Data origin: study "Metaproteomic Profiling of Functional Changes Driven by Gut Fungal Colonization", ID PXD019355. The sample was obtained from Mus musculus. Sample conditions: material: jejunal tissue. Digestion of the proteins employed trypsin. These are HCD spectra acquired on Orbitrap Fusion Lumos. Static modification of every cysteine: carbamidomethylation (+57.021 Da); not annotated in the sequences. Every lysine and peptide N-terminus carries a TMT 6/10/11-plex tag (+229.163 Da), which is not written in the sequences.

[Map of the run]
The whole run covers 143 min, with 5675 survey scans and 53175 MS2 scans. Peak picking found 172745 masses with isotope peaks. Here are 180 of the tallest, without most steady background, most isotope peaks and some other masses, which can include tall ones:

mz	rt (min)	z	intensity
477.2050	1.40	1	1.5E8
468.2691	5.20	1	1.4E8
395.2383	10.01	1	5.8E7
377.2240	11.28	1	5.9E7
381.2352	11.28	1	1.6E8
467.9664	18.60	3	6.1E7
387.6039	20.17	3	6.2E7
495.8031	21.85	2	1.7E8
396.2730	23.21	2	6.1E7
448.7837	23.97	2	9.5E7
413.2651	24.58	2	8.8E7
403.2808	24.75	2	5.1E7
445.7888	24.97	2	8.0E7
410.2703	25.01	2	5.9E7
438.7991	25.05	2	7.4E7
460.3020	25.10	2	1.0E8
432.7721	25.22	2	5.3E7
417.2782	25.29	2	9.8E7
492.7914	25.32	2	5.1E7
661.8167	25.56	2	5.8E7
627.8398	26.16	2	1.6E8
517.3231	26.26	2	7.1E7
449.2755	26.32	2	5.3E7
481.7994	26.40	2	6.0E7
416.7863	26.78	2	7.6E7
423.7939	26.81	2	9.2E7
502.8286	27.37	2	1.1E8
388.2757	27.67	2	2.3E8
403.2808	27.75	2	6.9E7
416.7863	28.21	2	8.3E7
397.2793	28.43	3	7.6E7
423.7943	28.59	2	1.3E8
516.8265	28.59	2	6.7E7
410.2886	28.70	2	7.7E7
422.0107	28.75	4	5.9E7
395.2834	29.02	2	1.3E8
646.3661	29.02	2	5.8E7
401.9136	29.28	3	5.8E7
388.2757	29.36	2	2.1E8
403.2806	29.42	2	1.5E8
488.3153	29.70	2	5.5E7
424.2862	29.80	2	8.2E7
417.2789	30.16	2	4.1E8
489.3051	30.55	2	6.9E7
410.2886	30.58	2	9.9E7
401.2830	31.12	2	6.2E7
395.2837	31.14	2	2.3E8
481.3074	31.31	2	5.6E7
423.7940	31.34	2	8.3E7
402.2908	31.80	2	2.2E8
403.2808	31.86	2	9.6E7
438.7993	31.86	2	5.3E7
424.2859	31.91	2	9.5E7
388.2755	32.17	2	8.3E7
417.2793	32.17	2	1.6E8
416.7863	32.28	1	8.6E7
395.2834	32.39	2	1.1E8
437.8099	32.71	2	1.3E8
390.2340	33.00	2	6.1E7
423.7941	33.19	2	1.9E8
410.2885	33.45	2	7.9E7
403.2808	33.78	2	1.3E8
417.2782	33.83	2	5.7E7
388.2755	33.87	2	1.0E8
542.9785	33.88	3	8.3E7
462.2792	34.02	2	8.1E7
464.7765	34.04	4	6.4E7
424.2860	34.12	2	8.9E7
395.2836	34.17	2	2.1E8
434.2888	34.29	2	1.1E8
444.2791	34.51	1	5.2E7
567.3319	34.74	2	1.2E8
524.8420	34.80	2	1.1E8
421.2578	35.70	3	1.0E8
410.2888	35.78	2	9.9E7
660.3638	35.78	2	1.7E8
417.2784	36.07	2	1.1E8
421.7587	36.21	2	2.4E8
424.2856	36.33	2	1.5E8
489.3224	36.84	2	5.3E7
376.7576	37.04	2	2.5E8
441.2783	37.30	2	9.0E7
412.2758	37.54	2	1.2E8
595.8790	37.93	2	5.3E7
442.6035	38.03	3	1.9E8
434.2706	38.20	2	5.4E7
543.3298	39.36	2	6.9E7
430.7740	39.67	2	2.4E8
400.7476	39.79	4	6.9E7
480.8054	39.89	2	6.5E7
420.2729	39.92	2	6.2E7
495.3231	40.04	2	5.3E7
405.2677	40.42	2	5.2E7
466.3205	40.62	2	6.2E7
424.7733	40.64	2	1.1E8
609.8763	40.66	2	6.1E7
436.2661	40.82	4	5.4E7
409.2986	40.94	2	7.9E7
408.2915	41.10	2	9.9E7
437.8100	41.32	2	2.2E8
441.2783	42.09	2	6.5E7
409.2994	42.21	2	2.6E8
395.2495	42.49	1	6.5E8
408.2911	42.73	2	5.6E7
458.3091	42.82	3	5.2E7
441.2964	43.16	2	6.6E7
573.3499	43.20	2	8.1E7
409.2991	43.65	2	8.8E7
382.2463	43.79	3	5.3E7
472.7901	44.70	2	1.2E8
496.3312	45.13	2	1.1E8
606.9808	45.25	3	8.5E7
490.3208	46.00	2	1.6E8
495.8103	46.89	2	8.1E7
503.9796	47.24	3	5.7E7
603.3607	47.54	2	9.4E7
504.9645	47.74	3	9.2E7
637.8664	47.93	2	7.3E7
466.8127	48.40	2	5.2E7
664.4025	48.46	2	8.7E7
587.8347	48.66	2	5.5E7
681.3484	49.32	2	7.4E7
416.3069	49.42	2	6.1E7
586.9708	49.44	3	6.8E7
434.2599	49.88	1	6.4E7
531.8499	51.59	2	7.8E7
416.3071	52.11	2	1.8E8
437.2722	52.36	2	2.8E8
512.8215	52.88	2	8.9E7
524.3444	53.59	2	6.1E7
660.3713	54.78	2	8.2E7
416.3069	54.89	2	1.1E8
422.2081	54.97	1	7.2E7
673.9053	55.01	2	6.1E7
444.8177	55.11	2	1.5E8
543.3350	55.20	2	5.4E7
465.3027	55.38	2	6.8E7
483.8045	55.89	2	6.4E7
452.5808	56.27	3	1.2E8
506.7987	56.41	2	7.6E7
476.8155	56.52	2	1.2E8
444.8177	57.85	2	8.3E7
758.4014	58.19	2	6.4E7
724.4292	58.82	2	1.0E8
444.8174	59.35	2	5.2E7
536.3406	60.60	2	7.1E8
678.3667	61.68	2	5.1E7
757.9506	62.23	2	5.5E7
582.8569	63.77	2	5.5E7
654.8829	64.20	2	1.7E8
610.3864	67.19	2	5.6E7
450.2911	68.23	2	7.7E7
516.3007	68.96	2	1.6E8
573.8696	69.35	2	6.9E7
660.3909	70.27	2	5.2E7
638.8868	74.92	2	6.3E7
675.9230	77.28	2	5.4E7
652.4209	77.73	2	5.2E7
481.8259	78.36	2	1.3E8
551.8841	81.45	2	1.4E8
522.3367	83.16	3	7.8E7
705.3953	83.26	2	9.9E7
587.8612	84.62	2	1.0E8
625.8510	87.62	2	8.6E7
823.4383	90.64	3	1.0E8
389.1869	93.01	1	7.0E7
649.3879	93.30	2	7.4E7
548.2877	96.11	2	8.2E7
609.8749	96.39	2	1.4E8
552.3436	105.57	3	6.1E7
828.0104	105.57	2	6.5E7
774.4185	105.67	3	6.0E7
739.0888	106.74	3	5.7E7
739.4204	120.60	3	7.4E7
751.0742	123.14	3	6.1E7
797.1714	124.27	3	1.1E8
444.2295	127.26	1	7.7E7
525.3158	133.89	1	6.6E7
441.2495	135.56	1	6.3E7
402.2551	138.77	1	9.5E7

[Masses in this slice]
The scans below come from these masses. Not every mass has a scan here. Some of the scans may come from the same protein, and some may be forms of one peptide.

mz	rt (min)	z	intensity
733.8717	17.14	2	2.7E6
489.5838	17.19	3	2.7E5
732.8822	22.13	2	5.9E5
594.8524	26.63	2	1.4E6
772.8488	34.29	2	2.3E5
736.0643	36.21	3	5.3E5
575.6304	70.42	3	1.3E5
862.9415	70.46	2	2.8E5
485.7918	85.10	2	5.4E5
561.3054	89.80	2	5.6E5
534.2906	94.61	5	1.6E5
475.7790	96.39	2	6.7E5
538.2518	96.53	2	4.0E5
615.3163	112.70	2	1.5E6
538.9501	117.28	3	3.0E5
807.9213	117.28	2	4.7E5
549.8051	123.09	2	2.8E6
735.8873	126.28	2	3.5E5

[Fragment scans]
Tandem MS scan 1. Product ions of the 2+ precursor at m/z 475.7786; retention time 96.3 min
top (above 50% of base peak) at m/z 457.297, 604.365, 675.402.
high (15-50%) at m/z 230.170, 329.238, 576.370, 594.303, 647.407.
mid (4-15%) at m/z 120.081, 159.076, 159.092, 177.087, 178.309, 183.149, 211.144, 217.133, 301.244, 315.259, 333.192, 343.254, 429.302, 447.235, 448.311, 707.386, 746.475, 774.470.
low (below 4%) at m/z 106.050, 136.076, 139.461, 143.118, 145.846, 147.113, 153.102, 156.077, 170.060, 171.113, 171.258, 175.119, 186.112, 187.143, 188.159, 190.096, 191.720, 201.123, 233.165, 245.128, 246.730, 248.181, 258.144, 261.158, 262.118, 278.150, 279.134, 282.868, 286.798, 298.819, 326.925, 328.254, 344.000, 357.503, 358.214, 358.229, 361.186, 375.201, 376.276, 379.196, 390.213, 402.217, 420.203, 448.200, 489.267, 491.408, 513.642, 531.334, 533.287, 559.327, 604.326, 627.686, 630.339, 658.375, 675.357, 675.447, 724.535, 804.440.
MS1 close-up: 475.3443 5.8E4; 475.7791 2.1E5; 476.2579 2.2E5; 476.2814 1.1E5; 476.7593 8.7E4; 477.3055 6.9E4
ID: LNFAVAS - high
Ion assignments: y1 106.050; imm F 120.081; int(AV-CO) 143.118; y2-H2O 159.076; int(AV) 171.113; y2 177.087; whole tag 230.170; y3-H2O 258.144; int(NF) 262.118; a1 315.259; b1 343.254; a2 429.302; b2 457.297; a3 576.370; b3 604.365; a4 647.407; b4-NH3 658.375; b4 675.402; a5 746.475; b5 774.470

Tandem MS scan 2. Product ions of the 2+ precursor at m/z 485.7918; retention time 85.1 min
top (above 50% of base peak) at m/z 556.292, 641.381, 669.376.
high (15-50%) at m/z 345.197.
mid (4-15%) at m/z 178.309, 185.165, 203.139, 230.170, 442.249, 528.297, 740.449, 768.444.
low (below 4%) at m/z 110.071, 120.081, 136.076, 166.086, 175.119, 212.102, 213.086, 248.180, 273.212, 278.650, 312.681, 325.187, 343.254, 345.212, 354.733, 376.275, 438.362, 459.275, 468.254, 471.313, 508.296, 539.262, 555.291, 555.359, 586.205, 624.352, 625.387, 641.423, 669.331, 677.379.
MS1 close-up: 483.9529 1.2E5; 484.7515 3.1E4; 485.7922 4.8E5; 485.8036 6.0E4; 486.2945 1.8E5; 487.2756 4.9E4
ID: DPNIVIA - high
Ion assignments: y2 203.139; int(PN) 212.102; whole tag 230.170; int(PNI) 325.187; b1 345.197; b2 442.249; a3 528.297; b3-NH3 539.262; b3 556.292; a4 641.381; b4 669.376; a5 740.449; b5 768.444

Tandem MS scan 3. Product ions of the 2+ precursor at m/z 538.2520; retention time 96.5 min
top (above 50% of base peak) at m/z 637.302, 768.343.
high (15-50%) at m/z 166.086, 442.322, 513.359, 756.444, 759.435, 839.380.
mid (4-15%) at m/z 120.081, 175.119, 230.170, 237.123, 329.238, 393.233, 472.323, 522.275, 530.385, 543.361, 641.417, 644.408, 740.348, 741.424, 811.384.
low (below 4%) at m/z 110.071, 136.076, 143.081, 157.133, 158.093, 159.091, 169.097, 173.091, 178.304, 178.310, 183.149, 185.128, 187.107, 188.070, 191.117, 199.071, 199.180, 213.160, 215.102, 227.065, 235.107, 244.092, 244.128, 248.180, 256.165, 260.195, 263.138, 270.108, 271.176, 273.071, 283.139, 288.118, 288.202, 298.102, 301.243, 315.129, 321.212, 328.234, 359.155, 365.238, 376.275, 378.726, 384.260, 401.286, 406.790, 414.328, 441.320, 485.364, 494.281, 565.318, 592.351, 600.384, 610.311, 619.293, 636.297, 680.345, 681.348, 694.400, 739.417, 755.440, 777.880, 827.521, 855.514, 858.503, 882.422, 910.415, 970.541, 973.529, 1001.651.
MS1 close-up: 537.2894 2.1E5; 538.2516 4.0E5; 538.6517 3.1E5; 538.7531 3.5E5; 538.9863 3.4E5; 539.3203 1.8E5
ID: YEDMAAF - very high
Ion assignments: imm F 120.081; imm Y 136.076; int(AA) 143.081; y1 166.086; whole tag 230.170; y2 237.123; a1 365.238; b1 393.233; a2 494.281; b2 522.275; b3-H2O 619.293; b3 637.302; a4 740.348; b4 768.343; a5 811.384; b5 839.380; a6 882.422; b6 910.415

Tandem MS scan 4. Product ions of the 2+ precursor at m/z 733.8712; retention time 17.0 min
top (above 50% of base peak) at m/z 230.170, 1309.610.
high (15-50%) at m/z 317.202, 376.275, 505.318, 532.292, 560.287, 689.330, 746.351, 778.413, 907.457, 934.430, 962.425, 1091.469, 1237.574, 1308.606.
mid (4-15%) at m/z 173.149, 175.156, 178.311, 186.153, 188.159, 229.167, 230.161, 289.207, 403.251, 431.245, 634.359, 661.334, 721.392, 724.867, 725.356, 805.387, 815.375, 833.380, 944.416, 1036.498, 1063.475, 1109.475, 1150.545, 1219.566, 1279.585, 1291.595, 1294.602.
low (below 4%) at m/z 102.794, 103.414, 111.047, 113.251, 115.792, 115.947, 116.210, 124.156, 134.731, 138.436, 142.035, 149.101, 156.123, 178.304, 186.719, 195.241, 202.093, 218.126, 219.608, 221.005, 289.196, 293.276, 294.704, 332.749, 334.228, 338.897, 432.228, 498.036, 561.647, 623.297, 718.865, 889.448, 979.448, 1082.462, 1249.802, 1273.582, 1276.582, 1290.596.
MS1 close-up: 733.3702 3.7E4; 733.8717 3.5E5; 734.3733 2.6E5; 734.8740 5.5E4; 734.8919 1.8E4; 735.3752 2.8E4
ID: SNEEGSEEK - very high
Ion assignments: whole tag 230.170; a1 289.207; b1 317.202; y1 376.275; a2 403.251; b2 431.245; y2 505.318; a3 532.292; b3 560.287; y3 634.359; a4 661.334; b4 689.330; y4 721.392; p-H2O++ 724.867; p-NH3++ 725.356; b5 746.351; y5 778.413; a6 805.387; b6-H2O 815.375; b6 833.380; y6-H2O 889.448; y6 907.457; a7 934.430; b7-H2O 944.416; b7 962.425; y7 1036.498; a8 1063.475; b8 1091.469; y8 1150.545

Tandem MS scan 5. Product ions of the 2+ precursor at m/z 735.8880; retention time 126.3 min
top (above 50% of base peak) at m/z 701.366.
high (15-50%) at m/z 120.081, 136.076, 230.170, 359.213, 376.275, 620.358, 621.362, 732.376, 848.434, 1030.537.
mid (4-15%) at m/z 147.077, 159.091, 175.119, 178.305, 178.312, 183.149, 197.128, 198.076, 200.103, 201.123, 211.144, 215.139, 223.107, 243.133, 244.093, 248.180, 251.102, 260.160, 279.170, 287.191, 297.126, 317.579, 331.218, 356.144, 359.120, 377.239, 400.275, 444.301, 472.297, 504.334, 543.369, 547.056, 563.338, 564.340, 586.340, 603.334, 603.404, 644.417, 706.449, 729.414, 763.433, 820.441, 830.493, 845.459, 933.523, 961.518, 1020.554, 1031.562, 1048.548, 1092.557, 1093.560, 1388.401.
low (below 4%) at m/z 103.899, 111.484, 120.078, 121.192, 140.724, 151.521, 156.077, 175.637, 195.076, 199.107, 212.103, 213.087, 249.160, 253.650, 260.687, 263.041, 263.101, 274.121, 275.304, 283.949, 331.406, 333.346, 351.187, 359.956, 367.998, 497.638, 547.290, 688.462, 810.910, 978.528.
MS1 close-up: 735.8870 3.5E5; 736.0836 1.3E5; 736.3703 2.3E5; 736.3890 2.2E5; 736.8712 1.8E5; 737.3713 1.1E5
ID: ELNDFISYLQ - very high
Ion assignments: imm F 120.081; imm Y 136.076; y1 147.077; whole tag 230.170; y2-NH3 243.133; y2 260.160; a1 331.218; b1 359.213; a2 444.301; b2 472.297; b3 586.340; b4 701.366; a5 820.441; b5 848.434; a6 933.523; b6 961.518; a7 1020.554; b7-H2O 1030.537; b7 1048.548

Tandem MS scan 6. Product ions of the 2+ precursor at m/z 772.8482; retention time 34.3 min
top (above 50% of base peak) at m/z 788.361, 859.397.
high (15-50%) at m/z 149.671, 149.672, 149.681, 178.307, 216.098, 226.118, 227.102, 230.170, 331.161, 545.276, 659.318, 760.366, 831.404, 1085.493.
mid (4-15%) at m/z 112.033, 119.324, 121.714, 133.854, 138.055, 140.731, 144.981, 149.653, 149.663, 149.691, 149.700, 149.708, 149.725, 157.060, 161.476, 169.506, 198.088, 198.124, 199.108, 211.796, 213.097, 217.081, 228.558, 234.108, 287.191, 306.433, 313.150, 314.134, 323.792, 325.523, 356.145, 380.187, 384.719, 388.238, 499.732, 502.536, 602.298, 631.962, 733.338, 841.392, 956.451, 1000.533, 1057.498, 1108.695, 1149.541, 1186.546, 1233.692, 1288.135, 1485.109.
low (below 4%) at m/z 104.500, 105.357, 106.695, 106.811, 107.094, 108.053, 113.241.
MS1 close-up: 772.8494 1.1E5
ID: GEEGGEAPEEPQS - very high
Ion assignments: int(PQ-CO) 198.124; int(PE-CO) 199.108; y2-H2O 216.098; y2-NH3 217.081; int(PQ) 226.118; int(PE) 227.102; whole tag 230.170; y2 234.108; b1 287.191; y3-H2O 313.150; y3-NH3 314.134; y3 331.161; int(PEE) 356.145; a2 388.238; b3 545.276; b4 602.298; b5 659.318; a6 760.366; b6 788.361; a7 831.404; b7-H2O 841.392; b7 859.397; b8 956.451; a9 1057.498; b9 1085.493

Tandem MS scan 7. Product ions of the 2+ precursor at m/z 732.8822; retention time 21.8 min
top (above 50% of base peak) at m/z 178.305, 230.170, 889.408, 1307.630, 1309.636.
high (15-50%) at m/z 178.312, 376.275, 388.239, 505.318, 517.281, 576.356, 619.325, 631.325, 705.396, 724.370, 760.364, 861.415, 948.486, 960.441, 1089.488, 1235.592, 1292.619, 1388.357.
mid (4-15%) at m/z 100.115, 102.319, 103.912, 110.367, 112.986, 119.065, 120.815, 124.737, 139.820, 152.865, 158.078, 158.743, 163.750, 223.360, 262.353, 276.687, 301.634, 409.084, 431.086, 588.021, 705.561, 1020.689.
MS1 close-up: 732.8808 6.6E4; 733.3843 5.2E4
ID: GTENEEAEK - very high
Ion assignments: whole tag 230.170; y1 376.275; b2 388.239; y2 505.318; b3 517.281; y3 576.356; b4 631.325; y4 705.396; p-NH3++ 724.370; b5 760.364; a6 861.415; b6 889.408; y6 948.486; b7 960.441; b8 1089.488

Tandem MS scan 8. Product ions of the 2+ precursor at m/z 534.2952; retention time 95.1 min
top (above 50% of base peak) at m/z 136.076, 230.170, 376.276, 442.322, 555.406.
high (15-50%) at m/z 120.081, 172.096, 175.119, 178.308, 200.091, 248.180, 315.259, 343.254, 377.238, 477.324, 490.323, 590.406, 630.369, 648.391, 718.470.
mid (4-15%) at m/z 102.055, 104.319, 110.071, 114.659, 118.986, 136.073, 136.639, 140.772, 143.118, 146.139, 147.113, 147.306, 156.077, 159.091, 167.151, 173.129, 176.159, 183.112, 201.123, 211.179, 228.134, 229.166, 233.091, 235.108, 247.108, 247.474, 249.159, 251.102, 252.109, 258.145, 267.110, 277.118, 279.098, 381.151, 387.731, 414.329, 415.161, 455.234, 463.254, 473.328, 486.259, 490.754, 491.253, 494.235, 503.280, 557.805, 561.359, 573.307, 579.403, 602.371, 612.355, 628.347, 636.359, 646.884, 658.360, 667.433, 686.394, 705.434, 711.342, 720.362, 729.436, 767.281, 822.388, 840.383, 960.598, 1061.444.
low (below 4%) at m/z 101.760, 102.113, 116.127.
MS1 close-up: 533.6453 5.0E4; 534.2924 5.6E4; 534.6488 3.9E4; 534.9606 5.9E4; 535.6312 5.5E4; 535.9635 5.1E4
ID: no peptide assigned

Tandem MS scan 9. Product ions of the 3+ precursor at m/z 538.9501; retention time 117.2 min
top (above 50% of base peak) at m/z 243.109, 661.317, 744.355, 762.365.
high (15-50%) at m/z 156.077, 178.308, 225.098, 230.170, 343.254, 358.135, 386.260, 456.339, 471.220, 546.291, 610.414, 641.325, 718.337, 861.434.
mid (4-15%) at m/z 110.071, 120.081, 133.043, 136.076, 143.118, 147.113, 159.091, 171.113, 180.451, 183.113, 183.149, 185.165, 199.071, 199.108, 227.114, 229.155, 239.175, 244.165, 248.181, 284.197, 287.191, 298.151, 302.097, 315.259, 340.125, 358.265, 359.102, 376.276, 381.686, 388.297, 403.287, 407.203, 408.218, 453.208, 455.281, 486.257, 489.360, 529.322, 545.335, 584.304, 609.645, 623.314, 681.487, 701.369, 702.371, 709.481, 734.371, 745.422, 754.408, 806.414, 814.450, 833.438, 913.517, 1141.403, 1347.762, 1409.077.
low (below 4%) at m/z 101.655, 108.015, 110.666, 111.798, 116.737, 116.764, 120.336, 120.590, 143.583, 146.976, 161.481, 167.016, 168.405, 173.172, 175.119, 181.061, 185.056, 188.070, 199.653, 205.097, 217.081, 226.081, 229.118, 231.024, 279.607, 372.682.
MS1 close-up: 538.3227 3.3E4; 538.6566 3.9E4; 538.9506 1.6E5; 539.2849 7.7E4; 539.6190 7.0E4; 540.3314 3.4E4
ID: GVCDTVLGLLDSH - very high
Ion assignments: imm H 110.071; imm C(cam) 133.043; int(LG-CO) 143.118; y1 156.077; int(LG) 171.113; int(DT-H2O) 199.071; int(DT) 217.081; y2-H2O 225.098; int(LD) 229.118; whole tag 230.170; y2 243.109; int(LGL) 284.197; b1 287.191; y3-H2O 340.125; y3 358.135; a2 358.265; b2 386.260; y4-H2O 453.208; y4 471.220; b3 546.291; y5 584.304; y6-H2O 623.314; y6 641.325; b4 661.317; a5 734.371; b5-H2O 744.355; y7 754.408; b5 762.365; a6 833.438; b6 861.434

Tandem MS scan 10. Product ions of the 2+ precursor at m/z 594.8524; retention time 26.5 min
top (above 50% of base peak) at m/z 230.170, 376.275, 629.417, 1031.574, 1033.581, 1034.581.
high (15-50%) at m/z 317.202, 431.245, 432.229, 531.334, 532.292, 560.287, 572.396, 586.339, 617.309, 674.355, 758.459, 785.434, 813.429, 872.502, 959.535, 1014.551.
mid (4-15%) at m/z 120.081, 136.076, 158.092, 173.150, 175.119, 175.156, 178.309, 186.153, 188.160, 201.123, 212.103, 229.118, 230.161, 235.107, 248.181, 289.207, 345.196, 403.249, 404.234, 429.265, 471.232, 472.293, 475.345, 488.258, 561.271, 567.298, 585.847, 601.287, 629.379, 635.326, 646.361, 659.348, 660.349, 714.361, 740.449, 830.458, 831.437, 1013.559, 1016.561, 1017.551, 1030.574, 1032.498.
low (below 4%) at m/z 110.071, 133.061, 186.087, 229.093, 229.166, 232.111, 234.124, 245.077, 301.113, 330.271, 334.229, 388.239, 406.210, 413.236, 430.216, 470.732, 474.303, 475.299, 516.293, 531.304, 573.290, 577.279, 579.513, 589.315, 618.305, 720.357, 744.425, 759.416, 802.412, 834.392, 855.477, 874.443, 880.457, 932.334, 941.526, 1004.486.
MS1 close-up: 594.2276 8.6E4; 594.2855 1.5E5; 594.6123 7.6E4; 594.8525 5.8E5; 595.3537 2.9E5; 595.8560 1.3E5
ID: SNEGPVK - very high
Ion assignments: whole tag 230.170; a1 289.207; int(NEG) 301.113; b1 317.202; y1 376.275; a2 403.249; b2-H2O 413.236; b2 431.245; y2 475.345; a3 532.292; b3 560.287; y3 572.396; p-H2O++ 585.847; p-NH3++ 586.339; a4 589.315; b4 617.309; y4 629.417; b5 714.361; y5-H2O 740.449; y5 758.459; a6 785.434; b6 813.429; y6-NH3 855.477; y6 872.502

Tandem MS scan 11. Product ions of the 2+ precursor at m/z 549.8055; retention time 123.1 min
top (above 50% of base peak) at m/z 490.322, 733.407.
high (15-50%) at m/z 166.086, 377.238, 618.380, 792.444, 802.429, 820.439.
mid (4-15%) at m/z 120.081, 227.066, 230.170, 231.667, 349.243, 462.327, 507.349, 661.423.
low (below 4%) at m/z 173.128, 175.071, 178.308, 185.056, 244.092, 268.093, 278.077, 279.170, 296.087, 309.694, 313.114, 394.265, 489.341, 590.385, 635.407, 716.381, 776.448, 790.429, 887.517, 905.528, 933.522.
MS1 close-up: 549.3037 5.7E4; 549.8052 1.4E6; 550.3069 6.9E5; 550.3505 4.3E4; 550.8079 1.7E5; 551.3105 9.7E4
ID: FIQDSIF - very high
Ion assignments: imm F 120.081; y1 166.086; whole tag 230.170; int(QD) 244.092; y2 279.170; a1 349.243; b1 377.238; a2 462.327; b2 490.322; a3 590.385; b3 618.380; b4-NH3 716.381; b4 733.407; a5 792.444; b5-H2O 802.429; b5 820.439; a6 905.528; b6 933.522

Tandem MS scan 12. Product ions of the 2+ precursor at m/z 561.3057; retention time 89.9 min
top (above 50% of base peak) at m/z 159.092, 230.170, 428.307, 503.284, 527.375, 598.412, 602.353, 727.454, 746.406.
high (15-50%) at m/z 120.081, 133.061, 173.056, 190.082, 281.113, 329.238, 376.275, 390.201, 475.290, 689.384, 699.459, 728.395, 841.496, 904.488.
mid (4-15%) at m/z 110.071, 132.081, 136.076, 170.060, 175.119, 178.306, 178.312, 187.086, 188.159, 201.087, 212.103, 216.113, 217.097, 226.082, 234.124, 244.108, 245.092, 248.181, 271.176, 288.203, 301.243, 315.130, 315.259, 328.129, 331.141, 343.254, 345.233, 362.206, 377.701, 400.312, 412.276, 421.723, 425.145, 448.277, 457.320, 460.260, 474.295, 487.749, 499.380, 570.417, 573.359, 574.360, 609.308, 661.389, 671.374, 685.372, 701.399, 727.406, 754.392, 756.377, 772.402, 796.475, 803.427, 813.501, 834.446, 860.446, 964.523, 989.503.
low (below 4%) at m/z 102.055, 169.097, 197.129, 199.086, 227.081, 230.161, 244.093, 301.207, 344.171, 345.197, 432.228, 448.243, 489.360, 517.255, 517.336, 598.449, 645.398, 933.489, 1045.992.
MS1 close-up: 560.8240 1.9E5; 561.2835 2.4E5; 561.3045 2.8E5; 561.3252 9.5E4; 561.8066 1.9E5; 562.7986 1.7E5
ID: VVVAENFD - high
Ion assignments: imm E 102.055; imm F 120.081; whole tag 230.170; y2 281.113; a1 301.243; int(AEN) 315.130; b1 329.238; a2 400.312; b2 428.307; a3 499.380; b3 527.375; a4 570.417; b4 598.412; a5 699.459; b5 727.454; a6 813.501; b6 841.496

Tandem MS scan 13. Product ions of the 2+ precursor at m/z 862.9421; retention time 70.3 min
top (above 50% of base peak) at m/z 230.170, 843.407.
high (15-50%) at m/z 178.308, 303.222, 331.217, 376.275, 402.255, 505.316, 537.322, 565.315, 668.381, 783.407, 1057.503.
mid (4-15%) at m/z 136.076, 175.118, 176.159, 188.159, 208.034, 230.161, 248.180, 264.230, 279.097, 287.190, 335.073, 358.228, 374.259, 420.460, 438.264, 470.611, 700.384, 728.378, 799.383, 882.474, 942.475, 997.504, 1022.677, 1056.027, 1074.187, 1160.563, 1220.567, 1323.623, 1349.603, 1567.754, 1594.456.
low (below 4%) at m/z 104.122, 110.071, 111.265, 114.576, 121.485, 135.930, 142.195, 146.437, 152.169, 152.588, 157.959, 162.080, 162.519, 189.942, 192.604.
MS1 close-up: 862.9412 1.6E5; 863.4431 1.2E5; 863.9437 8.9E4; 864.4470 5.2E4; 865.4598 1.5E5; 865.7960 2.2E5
ID: TAYYDVDYEK - very high
Ion assignments: imm Y 136.076; whole tag 230.170; int(YD) 279.097; a1 303.222; b1 331.217; a2 374.259; y1 376.275; b2 402.255; y2 505.316; a3 537.322; b3 565.315; y3 668.381; a4 700.384; b4 728.378; y4 783.407; b5 843.407; y5 882.474; b6 942.475; y6 997.504; b7 1057.503; y7 1160.563; b8 1220.567; y8 1323.623; b9 1349.603

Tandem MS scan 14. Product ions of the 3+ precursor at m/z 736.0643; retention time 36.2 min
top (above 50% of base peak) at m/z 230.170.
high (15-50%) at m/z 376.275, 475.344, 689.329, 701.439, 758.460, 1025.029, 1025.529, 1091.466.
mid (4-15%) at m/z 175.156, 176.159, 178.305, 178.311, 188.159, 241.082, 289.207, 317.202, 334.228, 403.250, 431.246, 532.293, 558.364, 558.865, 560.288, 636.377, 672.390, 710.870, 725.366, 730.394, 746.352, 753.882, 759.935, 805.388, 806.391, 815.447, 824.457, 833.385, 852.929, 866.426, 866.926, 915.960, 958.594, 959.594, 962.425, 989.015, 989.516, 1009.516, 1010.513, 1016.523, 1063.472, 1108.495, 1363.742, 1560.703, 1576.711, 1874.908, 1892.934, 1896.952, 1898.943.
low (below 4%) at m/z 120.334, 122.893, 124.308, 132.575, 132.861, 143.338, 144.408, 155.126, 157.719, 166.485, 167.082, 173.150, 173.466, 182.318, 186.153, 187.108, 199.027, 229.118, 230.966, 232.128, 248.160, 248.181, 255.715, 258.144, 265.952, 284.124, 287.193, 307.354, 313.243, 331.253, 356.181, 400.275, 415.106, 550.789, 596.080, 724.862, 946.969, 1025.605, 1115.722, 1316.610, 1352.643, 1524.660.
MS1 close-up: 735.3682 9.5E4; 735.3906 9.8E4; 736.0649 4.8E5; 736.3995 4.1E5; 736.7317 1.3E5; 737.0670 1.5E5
Against scan 4, the neutral mass is about 739.44 Da heavier. Shared peaks include that scan's b2, b3, b4, b5, b6, b7, b8 and y1.
ID: SNEEGSEEKGPEVK - very high
Ion assignments: whole tag 230.170; int(GPE) 284.124; a1 289.207; b1 317.202; y1 376.275; a2 403.250; b2 431.246; y2 475.344; a3 532.293; y6++ 558.364; y6++ 13C 558.865; b3 560.288; b4 689.329; y4 701.439; b9++ 724.862; p-NH3+++ 730.394; b5 746.352; y5 758.460; a6 805.388; y11-NH3++ 815.447; b6 833.385; b12++ 866.426; b13++ 915.960; b7 962.425; a8 1063.472; b8 1091.466; y6 1115.722

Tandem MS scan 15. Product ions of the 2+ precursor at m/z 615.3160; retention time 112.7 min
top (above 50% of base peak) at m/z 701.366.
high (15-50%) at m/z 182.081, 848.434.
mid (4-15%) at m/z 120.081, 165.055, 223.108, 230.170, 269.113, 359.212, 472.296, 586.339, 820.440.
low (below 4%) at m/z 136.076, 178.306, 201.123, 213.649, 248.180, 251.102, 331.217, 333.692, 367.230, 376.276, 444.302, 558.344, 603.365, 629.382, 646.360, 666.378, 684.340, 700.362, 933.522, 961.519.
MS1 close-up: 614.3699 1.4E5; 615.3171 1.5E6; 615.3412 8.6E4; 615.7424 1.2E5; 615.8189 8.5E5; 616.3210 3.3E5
Against scan 5, this peptide measures about 241.14 Da lighter. The peaks in common include that scan's b1, b2, b3, b4, b5 and b6.
ID: ELNDFISY - very high
Ion assignments: imm F 120.081; imm Y 136.076; y1 182.081; int(IS) 201.123; whole tag 230.170; y2-H2O 251.102; y2 269.113; a1 331.217; b1 359.212; a2 444.302; b2 472.296; a3 558.344; b3 586.339; b4-NH3 684.340; b4 701.366; a5 820.440; b5 848.434; a6 933.522; b6 961.519

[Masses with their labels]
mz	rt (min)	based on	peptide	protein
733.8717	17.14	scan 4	SNEEGSEEK	Sfn
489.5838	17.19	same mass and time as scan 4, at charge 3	SNEEGSEEK	Sfn
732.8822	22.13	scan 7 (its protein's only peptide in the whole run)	GTENEEAEK	Pla2g4a (rests on one peptide)
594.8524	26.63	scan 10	SNEGPVK	Pdia3
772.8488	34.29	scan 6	GEEGGEAPEEPQS	Sfn
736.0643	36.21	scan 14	SNEEGSEEKGPEVK	Sfn
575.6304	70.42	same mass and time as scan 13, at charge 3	TAYYDVDYEK	Pdia3
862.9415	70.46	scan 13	TAYYDVDYEK	Pdia3
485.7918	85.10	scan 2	DPNIVIA	Pdia3
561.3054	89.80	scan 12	VVVAENFD	Pdia3
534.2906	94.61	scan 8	not assigned	-
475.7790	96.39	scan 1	LNFAVAS	Pdia3
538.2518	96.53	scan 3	YEDMAAF	Sfn
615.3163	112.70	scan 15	ELNDFISY	Pdia3
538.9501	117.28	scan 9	GVCDTVLGLLDSH	Sfn
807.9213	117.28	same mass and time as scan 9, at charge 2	GVCDTVLGLLDSH	Sfn
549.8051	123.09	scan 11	FIQDSIF	Pdia3
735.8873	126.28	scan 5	ELNDFISYLQ	Pdia3

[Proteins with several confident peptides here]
- Scans 1, 2, 5, 10, 11, 12, 13 and 15: 8 peptides of Protein disulfide-isomerase A3 (Pdia3, P27773). These scans cover residues 235-241, 262-271, 297-303, 373-387, 426-432 and 472-481 of its 505 residues.
- Scans 3, 4, 6, 9 and 14: 5 peptides of 14-3-3 protein sigma (Sfn, O70456). These scans cover residues 19-25, 69-82, 94-106 and 236-248 of its 248 residues.